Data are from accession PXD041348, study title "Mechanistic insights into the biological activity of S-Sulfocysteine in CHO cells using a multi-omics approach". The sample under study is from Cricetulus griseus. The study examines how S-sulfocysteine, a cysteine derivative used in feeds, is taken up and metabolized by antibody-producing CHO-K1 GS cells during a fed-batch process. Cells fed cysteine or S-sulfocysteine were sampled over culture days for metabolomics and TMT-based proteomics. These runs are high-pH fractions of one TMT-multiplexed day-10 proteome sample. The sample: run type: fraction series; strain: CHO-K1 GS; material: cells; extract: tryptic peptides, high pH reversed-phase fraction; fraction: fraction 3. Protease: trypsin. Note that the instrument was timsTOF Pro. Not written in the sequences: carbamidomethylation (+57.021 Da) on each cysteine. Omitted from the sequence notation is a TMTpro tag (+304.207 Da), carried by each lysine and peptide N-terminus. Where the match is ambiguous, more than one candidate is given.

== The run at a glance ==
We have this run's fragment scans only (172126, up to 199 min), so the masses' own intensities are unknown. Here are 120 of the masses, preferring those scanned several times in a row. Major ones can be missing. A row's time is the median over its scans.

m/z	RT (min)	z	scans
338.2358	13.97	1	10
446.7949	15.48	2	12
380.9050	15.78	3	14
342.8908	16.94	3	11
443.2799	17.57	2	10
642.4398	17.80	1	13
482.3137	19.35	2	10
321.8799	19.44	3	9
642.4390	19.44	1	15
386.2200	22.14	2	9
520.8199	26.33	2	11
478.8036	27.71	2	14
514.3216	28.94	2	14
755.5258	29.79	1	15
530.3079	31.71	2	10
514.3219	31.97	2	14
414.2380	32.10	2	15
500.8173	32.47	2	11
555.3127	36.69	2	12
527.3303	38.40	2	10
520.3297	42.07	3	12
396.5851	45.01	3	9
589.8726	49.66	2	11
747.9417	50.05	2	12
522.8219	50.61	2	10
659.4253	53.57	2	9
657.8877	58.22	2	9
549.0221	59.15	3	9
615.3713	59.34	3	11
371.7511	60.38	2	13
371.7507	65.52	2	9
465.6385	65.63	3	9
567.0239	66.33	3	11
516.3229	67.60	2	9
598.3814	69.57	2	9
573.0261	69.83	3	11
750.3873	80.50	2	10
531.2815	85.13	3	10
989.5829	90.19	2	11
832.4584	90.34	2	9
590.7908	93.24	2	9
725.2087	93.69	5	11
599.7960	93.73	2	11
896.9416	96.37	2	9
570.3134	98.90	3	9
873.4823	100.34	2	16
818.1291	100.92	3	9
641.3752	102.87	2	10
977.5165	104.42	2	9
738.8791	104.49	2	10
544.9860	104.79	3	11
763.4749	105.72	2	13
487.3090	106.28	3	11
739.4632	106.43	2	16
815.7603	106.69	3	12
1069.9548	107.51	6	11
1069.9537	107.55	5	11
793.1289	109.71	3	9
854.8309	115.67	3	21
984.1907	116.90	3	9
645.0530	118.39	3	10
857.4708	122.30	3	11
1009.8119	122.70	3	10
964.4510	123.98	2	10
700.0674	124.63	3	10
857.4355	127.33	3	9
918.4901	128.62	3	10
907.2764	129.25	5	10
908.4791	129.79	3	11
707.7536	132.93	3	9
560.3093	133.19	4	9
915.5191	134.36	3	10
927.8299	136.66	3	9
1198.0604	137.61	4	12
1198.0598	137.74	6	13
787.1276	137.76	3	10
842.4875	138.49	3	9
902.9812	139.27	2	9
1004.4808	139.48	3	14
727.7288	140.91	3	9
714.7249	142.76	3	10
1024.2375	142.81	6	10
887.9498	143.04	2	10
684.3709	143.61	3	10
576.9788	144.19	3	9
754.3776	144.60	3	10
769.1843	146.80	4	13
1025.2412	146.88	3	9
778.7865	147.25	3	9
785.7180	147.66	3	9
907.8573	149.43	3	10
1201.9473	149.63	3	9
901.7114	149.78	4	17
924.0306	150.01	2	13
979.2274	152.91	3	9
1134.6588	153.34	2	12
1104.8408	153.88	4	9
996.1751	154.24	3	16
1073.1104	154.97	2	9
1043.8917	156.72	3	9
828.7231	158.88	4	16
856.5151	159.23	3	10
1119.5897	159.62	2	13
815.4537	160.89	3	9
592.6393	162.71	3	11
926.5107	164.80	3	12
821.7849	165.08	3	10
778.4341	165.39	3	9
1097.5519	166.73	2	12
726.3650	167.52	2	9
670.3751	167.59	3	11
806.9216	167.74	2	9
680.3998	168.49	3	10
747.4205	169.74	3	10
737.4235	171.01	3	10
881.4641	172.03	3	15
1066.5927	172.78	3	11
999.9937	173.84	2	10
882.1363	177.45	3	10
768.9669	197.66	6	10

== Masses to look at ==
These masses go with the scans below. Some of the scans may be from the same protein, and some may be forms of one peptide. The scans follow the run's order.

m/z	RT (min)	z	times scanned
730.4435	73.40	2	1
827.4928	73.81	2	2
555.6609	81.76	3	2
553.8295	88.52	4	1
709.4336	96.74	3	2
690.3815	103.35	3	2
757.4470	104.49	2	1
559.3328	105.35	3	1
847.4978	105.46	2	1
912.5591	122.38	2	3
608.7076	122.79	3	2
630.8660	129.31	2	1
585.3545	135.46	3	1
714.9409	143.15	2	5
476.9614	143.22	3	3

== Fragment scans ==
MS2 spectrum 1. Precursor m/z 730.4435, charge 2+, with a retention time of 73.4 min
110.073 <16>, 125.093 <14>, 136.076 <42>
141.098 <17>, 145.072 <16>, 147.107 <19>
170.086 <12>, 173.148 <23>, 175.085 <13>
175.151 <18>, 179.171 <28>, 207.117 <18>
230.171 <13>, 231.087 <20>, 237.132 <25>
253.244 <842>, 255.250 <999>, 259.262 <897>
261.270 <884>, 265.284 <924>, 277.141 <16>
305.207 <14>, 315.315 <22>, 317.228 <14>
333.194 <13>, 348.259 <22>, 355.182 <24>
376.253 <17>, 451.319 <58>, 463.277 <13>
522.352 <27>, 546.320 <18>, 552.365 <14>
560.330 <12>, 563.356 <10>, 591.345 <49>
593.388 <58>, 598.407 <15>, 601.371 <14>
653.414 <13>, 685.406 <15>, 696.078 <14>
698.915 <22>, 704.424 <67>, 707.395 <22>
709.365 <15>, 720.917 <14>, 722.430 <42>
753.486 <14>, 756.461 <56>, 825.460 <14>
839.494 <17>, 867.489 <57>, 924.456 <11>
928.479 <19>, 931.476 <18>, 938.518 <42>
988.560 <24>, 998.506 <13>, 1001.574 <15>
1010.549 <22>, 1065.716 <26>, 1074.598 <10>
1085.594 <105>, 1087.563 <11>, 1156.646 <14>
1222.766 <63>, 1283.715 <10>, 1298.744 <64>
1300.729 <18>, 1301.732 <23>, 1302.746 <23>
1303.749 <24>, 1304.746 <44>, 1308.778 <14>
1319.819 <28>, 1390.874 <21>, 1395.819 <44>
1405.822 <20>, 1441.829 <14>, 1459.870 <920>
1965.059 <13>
Call: GTQIYAAK
P(correct): 90%
From: Activating signal cointegrator 1 complex subunit 3 (Ascc3, A0A8C2LCW6)
Matched peaks: 136.076 [Imm-Y], 451.319 [y1], 463.277 [b2], 522.352 [y2], 563.356 [a3], 591.345 [b3], 593.388 [y3], 704.424 [b4], 756.461 [y4], 839.494 [a5], 867.489 [b5], 938.518 [b6], 1459.870 [precursor]

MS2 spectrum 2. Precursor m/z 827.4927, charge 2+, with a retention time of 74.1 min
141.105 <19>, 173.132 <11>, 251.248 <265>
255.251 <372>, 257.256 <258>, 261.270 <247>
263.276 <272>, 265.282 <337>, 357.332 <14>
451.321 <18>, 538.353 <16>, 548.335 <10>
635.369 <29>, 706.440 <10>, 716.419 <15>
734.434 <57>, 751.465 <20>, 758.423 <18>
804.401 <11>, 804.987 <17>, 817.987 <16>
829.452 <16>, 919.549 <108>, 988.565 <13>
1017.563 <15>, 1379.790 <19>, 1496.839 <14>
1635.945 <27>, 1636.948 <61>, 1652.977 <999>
Call: TAASVPANVSK at M+1
P(correct): 90%
From: RalBP1 associated Eps domain containing protein (Reps1, A0A8C2MZM2)
Matched peaks: 451.321 [y1], 538.353 [y2], 548.335 [b3], 635.369 [b4], 706.440 [a5], 734.434 [b5], 751.465 [y4], 817.987 [precursor-H2O^2+], 919.549 [y6], 1652.977 [precursor]

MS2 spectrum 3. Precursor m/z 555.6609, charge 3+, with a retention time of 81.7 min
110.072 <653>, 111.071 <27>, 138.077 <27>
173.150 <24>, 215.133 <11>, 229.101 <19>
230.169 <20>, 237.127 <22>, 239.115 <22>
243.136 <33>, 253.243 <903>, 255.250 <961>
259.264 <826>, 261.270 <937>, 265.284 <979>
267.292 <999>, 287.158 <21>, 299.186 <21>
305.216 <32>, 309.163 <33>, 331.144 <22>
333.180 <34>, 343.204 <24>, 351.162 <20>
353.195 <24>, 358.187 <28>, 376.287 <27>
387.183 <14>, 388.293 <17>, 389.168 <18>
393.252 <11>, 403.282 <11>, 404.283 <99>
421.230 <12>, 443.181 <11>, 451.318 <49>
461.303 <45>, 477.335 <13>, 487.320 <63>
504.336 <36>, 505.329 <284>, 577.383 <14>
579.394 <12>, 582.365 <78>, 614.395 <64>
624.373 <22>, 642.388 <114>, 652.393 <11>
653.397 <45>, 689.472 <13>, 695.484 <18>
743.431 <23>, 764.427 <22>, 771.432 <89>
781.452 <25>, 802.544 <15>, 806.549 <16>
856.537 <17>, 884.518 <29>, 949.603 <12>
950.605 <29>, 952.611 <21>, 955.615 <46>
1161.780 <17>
Call: VTHELQAMK
P(correct): 99%
From: 26S proteasome regulatory subunit 6A (Psmc3, A0A8C2LJR6)
Matched peaks: 110.072 [Imm-H], 305.216 [tag ion], 331.144 [internal-QAM], 376.287 [a1], 404.283 [b1], 451.318 [y1], 477.335 [a2], 487.320 [b2-H2O], 505.329 [b2], 582.365 [y2], 614.395 [a3], 624.373 [b3-H2O], 642.388 [b3], 653.397 [y3], 743.431 [a4], 764.427 [y4-NH3], 771.432 [b4], 781.452 [y4], 884.518 [b5]

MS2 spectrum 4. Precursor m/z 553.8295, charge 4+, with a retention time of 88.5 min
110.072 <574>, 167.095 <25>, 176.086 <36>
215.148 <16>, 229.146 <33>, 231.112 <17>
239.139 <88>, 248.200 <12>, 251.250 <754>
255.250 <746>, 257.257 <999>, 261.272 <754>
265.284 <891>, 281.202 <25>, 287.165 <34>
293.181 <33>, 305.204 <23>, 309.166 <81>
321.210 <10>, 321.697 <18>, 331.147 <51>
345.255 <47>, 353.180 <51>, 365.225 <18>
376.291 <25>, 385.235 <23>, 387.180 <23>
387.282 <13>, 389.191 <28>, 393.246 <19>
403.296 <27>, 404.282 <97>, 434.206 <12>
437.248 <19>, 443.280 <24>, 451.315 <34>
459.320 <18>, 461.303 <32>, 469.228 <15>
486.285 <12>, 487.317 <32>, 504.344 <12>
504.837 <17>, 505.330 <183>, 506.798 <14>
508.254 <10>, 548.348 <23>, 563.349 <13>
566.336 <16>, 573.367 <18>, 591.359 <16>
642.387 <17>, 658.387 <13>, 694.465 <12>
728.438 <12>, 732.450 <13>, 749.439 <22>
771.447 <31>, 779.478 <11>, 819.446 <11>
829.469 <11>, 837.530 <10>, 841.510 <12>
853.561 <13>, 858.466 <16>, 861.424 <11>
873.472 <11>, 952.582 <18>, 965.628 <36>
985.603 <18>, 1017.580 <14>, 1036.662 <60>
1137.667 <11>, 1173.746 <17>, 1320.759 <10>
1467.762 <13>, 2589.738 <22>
Against scan 3, this peptide measures about 547.33 Da heavier. Recurring here: scan 3's b1, b2, b3, b4 and y1.
Call: VTHELQAMKDK
P(correct): 99%
From: 26S proteasome regulatory subunit 6A (Psmc3, A0A8C2LJR6)
Matched peaks: 110.072 [Imm-H], 321.697 [b3^2+], 376.291 [a1], 404.282 [b1], 451.315 [y1], 487.317 [b2-H2O], 505.330 [b2], 506.798 [b6^2+], 566.336 [y2], 642.387 [b3], 771.447 [b4]

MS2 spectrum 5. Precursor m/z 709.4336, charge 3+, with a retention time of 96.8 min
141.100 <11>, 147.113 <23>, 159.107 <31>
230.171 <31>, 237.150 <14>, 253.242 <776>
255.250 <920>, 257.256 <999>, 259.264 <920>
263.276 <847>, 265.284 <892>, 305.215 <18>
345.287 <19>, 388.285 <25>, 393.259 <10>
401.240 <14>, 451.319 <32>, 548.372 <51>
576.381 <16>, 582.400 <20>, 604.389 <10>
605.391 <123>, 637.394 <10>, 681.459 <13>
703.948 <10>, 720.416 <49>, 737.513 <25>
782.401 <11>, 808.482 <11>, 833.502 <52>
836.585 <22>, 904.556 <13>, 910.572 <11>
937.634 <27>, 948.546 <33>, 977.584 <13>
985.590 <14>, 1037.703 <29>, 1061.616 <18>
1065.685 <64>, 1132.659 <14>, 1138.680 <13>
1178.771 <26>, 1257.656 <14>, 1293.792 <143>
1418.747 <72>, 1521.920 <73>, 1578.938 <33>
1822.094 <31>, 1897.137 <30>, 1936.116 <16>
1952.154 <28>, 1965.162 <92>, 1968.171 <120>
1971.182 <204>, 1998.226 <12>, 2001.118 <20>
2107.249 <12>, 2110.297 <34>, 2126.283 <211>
Call: KVTQLDLDGPK
P(correct): 90%
From: Heat-and acid-stable phosphoprotein (H671_4g11474, A0A061I927)
Matched peaks: 305.215 [tag ion], 451.319 [y1], 548.372 [y2], 605.391 [y3], 703.948 [b7^2+], 720.416 [y4], 737.513 [b1], 833.502 [y5], 836.585 [b2], 937.634 [b3], 948.546 [y6], 1061.616 [y7], 1065.685 [b4], 1178.771 [b5], 1293.792 [b6], 1521.920 [b8], 1578.938 [b9], 2126.283 [precursor]

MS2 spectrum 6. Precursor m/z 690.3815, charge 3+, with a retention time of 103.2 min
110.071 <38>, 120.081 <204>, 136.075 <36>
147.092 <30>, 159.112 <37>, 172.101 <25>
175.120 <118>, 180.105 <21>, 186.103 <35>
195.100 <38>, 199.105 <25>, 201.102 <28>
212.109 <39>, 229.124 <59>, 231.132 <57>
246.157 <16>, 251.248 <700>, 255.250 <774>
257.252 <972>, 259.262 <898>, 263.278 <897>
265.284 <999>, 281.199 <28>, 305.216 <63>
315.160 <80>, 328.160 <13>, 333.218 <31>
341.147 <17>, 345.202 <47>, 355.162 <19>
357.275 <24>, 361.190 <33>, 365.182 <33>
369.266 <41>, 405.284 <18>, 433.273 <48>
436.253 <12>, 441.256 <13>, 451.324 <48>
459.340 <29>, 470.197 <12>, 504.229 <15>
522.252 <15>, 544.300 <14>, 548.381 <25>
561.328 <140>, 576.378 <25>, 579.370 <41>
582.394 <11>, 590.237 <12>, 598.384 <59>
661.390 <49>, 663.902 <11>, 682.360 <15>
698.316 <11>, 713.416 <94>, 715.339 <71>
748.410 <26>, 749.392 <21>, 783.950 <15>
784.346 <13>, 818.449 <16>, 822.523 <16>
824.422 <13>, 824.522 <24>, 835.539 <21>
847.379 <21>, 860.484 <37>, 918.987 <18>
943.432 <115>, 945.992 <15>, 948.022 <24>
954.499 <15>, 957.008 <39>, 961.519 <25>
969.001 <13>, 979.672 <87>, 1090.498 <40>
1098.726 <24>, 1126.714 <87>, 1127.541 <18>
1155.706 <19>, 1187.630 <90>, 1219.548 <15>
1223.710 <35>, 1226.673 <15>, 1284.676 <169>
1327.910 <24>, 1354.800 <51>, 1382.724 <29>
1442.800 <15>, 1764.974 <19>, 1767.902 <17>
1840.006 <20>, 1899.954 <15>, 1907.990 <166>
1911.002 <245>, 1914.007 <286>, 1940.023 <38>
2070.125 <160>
Call: KIEFPMPNEEAR
P(correct): 90%
From: 26S proteasome regulatory subunit 6A (Psmc3, A0A8C2LJR6)
Matched peaks: 120.081 [Imm-F], 175.120 [y1], 246.157 [y2], 305.216 [tag ion], 369.266 [b1^2+], 698.316 [y6-NH3], 715.339 [y6], 943.432 [y8], 948.022 [b11^2+], 1090.498 [y9], 1098.726 [a4], 1126.714 [b4], 1219.548 [y10], 1354.800 [b6]

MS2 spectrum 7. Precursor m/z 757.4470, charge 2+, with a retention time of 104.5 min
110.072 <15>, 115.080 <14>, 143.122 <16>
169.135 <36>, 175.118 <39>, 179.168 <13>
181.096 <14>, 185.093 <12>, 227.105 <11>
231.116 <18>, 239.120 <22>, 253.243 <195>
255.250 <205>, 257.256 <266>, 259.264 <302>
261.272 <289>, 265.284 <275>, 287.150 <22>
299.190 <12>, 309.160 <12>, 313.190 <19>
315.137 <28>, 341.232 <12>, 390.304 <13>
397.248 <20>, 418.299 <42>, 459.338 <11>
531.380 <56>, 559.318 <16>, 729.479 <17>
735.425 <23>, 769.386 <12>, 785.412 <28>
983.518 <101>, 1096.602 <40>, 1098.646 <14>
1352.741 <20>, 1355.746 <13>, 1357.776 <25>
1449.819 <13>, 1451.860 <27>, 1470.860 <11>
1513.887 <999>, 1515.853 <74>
Call: LLPTPESPVTR
P(correct): 80%
From: 26S proteasome regulatory subunit 6A (Psmc3, A0A8C2LJR6), if the peptide is right
Matched peaks: 175.118 [y1], 390.304 [a1], 418.299 [b1], 531.380 [b2], 559.318 [y5], 729.479 [b4], 785.412 [y7], 983.518 [y9], 1096.602 [y10], 1513.887 [precursor]

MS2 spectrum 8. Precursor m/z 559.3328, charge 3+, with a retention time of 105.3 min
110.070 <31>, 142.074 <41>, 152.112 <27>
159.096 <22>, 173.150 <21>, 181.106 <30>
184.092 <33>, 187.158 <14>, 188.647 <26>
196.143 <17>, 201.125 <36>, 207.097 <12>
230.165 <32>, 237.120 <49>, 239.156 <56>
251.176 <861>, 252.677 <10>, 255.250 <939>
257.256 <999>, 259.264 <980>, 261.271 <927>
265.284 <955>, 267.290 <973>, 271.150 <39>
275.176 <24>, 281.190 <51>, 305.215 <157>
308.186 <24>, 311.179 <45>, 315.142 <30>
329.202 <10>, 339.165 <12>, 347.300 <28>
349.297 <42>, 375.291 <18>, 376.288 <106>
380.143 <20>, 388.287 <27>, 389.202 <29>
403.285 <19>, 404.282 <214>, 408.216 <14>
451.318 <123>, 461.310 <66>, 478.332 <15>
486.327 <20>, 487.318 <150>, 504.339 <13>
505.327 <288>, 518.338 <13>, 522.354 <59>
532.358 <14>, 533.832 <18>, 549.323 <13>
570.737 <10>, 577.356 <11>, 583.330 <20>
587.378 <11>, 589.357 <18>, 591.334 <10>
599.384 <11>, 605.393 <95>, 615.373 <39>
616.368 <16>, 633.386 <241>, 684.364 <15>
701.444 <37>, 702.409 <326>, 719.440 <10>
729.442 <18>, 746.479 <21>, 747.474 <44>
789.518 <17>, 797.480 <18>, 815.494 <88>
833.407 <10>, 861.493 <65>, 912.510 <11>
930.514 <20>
Call: VTQLDLD(-h2o)GPK
P(correct): 90%
From: Heat-and acid-stable phosphoprotein (H671_4g11474, A0A061I927)
Matched peaks: 305.215 [tag ion], 376.288 [a1], 404.282 [b1], 451.318 [y1], 487.318 [b2-H2O], 505.327 [b2], 587.378 [y3-H2O], 605.393 [y3], 615.373 [b3-H2O], 616.368 [b3-NH3], 633.386 [b3], 702.409 [y4], 729.442 [b4-NH3], 746.479 [b4], 797.480 [y5-H2O], 815.494 [y5], 861.493 [b5], 912.510 [y6-H2O], 930.514 [y6]

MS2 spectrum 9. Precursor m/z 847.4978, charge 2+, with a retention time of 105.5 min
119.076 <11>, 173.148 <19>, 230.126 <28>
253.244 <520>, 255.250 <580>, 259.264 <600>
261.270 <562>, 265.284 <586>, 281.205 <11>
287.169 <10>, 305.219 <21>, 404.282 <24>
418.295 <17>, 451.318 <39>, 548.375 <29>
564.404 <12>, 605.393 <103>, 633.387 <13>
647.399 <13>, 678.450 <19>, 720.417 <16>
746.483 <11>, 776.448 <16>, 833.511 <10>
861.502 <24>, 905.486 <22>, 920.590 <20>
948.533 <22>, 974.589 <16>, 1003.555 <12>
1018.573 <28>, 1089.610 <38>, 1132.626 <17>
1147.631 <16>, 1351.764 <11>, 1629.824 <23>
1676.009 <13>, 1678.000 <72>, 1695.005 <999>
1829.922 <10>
Compared with scan 8, this peptide measures about 18.00 Da heavier. Recurring here: scan 8's b1, b3, b4, b5, y1 and y3. Shifted by that mass: that scan's y4 to 720.417, y5 to 833.511, y6 to 948.533.
Call: VTQLDLDGPK
P(correct): 90%
From: Heat-and acid-stable phosphoprotein (H671_4g11474, A0A061I927)
Matched peaks: 404.282 [b1], 451.318 [y1], 548.375 [y2], 605.393 [y3], 633.387 [b3], 720.417 [y4], 746.483 [b4], 833.511 [y5], 861.502 [b5], 948.533 [y6], 974.589 [b6], 1089.610 [b7]

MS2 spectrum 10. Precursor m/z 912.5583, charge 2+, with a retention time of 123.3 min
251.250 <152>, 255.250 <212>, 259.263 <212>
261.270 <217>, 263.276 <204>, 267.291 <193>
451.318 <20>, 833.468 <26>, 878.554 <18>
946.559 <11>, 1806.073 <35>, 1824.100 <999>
Call: SVGDVALSQIVK
P(correct): 90%
From: Activating signal cointegrator 1 complex subunit 3 (Ascc3, A0A8C2LCW6)
Matched peaks: 451.318 [y1], 833.468 [b6], 878.554 [y5], 946.559 [b7], 1824.100 [precursor]

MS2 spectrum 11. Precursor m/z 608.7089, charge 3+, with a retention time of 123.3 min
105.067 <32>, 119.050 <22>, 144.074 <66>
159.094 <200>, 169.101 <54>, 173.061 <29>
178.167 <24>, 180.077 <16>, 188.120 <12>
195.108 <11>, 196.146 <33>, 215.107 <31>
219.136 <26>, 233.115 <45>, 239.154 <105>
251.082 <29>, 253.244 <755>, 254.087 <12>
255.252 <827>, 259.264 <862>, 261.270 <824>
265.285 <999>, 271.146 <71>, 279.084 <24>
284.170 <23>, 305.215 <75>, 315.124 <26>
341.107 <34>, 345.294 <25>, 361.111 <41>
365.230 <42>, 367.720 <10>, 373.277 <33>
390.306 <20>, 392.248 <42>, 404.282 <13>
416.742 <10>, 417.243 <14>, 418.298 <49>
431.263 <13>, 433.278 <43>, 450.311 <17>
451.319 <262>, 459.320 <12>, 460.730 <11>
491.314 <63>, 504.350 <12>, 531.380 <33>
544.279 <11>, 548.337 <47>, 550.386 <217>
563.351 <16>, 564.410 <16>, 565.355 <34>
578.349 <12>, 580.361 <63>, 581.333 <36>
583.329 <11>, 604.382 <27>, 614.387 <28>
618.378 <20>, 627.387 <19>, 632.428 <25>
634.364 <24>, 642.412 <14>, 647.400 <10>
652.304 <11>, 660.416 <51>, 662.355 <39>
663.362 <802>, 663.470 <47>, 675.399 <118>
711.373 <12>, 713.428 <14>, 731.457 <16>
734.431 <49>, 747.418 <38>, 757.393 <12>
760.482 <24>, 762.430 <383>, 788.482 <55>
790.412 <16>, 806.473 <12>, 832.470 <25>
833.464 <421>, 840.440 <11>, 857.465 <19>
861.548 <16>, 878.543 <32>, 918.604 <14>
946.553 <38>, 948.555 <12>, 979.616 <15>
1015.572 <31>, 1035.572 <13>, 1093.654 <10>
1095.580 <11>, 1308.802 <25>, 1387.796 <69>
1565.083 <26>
Same neutral mass as scan 10, in a different charge state and at about the same time. Shared peaks include that scan's b6, b7 and y1.
Call: SVGDVALSQIVK
P(correct): 99%
From: Activating signal cointegrator 1 complex subunit 3 (Ascc3, A0A8C2LCW6)
Matched peaks: 305.215 [tag ion], 392.248 [b1], 451.319 [y1], 491.314 [b2], 548.337 [b3], 550.386 [y2], 663.362 [b4], 663.470 [y3], 734.431 [a5], 762.430 [b5], 833.464 [b6], 946.553 [b7], 1015.572 [b8-H2O]

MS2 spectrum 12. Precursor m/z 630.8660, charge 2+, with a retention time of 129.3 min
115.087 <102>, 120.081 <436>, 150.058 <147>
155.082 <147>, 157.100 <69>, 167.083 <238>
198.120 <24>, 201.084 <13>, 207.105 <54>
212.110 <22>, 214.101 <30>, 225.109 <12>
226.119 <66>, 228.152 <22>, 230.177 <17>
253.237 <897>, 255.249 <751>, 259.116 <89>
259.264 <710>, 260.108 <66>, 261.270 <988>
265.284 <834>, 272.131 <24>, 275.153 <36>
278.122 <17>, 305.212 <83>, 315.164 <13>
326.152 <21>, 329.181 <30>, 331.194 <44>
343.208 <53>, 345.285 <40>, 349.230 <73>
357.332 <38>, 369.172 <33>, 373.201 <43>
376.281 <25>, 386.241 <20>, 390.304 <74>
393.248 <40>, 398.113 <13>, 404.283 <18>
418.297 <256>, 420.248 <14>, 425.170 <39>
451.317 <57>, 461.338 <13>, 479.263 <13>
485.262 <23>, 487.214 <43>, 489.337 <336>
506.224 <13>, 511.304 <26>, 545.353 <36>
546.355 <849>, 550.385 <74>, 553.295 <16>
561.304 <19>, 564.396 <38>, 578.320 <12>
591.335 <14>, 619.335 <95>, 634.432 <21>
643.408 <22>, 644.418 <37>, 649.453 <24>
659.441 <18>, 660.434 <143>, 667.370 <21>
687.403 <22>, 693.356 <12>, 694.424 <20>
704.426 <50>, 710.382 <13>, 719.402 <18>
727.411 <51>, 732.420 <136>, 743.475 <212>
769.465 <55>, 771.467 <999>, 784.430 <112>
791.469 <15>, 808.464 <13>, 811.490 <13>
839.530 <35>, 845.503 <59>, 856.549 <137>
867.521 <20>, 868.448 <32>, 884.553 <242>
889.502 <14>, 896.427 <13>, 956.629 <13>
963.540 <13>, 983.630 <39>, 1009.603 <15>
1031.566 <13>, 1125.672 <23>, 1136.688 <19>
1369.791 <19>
Call: LAGPQLVQM
P(correct): 99%
From: 26S proteasome regulatory subunit 6A (Psmc3, A0A8C2LJR6)
Matched peaks: 150.058 [y1], 226.119 [internal-AGP], 260.108 [y2-H2O], 305.212 [tag ion], 390.304 [a1], 418.297 [b1], 461.338 [a2], 489.337 [b2], 546.355 [b3], 643.408 [b4], 743.475 [a5], 771.467 [b5], 867.521 [b6-NH3], 884.553 [b6], 983.630 [b7]

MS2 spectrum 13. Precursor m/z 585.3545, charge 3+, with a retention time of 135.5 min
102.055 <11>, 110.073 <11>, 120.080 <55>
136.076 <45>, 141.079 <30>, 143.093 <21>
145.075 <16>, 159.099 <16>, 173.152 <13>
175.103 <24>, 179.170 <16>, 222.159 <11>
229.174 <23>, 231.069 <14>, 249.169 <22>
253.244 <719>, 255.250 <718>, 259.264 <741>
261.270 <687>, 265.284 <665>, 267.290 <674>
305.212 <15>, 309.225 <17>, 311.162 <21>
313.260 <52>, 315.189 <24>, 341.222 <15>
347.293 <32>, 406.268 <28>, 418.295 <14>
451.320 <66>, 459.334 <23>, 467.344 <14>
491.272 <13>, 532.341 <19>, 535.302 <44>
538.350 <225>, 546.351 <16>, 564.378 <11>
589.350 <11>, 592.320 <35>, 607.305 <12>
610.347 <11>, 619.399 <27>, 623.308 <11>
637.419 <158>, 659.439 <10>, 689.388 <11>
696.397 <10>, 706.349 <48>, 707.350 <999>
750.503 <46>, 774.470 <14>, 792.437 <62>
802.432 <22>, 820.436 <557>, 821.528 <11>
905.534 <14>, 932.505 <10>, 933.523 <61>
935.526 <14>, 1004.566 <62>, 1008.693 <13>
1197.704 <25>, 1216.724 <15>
Call: TEGDILAIVSK
P(correct): 99%
From: Activating signal cointegrator 1 complex subunit 3 (Ascc3, A0A8C2LCW6)
Matched peaks: 102.055 [Imm-E], 305.212 [tag ion], 406.268 [b1], 451.320 [y1], 535.302 [b2], 538.350 [y2], 592.320 [b3], 619.399 [y3-H2O], 637.419 [y3], 707.350 [b4], 750.503 [y4], 792.437 [a5], 802.432 [b5-H2O], 820.436 [b5], 821.528 [y5], 933.523 [b6], 1004.566 [b7], 1216.724 [b9]

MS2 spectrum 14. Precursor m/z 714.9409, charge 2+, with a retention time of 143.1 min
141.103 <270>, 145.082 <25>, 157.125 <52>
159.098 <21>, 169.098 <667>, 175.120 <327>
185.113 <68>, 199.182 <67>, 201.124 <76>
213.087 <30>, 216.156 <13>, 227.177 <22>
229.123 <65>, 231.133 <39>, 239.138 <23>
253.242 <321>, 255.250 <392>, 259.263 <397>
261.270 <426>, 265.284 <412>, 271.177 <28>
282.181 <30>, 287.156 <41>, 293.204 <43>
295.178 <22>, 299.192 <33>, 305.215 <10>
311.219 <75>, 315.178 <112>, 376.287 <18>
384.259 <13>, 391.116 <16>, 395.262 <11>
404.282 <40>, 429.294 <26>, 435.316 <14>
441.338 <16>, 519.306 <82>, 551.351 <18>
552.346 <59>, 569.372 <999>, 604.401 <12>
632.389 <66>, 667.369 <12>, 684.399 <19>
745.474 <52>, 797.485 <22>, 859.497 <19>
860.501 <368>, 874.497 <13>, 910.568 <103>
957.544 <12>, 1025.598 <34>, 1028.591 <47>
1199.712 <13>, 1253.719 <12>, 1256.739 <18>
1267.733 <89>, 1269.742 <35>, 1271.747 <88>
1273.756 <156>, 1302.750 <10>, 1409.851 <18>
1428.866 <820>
Call: VDILDPALLR
P(correct): 99%
From: 26S proteasome regulatory subunit 6A (Psmc3, A0A8C2LJR6)
Matched peaks: 175.120 [y1], 271.177 [y2-NH3], 282.181 [internal-PAL], 305.215 [tag ion], 376.287 [a1], 384.259 [y3-NH3], 395.262 [internal-PALL], 404.282 [b1], 519.306 [b2], 552.346 [y5-NH3], 569.372 [y5], 604.401 [a3], 632.389 [b3], 667.369 [y6-NH3], 684.399 [y6], 745.474 [b4], 797.485 [y7], 860.501 [b5], 910.568 [y8], 957.544 [b6], 1025.598 [y9], 1028.591 [b7], 1428.866 [precursor]

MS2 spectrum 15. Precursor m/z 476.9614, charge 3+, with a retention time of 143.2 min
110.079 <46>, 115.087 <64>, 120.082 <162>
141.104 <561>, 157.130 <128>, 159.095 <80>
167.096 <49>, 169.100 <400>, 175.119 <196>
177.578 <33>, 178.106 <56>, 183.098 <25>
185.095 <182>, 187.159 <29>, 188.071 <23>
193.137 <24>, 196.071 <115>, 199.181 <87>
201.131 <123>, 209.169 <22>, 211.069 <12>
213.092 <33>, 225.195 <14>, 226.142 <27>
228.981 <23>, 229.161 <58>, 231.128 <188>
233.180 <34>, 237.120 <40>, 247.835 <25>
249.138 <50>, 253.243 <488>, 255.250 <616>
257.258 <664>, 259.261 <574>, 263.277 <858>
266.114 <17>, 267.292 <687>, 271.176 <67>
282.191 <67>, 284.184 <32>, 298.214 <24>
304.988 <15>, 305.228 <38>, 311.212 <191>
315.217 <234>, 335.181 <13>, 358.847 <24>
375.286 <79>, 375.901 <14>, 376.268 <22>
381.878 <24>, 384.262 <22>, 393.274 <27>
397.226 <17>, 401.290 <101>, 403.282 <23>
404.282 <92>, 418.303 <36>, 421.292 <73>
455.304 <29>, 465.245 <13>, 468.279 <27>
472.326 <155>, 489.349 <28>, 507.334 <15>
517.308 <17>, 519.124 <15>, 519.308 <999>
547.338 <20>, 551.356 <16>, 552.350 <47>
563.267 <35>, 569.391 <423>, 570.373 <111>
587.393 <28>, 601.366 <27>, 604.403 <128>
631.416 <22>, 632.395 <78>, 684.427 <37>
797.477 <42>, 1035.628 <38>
Same neutral mass as scan 14, in a different charge state and at about the same time. The peaks in common include that scan's b1, b2, b3, y1 and y7.
Call: VDILDPALLR
P(correct): 98%
From: 26S proteasome regulatory subunit 6A (Psmc3, A0A8C2LJR6)
Matched peaks: 175.119 [y1], 271.176 [y2-NH3], 384.262 [y3-NH3], 401.290 [y3], 404.282 [b1], 455.304 [y4-NH3], 472.326 [y4], 519.308 [b2], 552.350 [y5-NH3], 604.403 [a3], 632.395 [b3], 797.477 [y7]

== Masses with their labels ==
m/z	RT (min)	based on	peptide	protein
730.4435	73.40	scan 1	GTQIYAAK	Ascc3
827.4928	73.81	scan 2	TAASVPANVSK at M+1	Reps1
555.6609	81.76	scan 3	VTHELQAMK	Psmc3
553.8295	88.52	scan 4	VTHELQAMKDK	Psmc3
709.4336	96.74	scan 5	KVTQLDLDGPK	Heat-and acid-stable phosphoprotein (A0A061I927)
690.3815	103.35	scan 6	KIEFPMPNEEAR	Psmc3
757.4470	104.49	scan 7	LLPTPESPVTR (uncertain)	Psmc3, if the peptide is right
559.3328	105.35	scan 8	VTQLDLD(-h2o)GPK	Heat-and acid-stable phosphoprotein (A0A061I927)
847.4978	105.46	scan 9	VTQLDLDGPK	Heat-and acid-stable phosphoprotein (A0A061I927)
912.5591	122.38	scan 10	SVGDVALSQIVK	Ascc3
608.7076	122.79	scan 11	SVGDVALSQIVK	Ascc3
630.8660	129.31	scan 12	LAGPQLVQM	Psmc3
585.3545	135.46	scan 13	TEGDILAIVSK	Ascc3
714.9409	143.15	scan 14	VDILDPALLR	Psmc3
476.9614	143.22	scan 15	VDILDPALLR	Psmc3

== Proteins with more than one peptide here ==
- Scans 1, 10, 11 and 13: 3 peptides of Activating signal cointegrator 1 complex subunit 3 (Ascc3, A0A8C2LCW6). These scans cover residues 635-646, 867-874 and 1047-1057 of its 2241 residues.
- Scans 3, 4, 6, 12, 14 and 15: 5 peptides of 26S proteasome regulatory subunit 6A (Psmc3, A0A8C2LJR6). These scans cover residues 62-72, 251-259, 335-344 and 351-362 of its 439 residues. Scan 7 may belong here too.
- Scans 5, 8 and 9: 2 peptides of Heat-and acid-stable phosphoprotein (H671_4g11474, A0A061I927). These scans cover residues 115-125 of its 201 residues.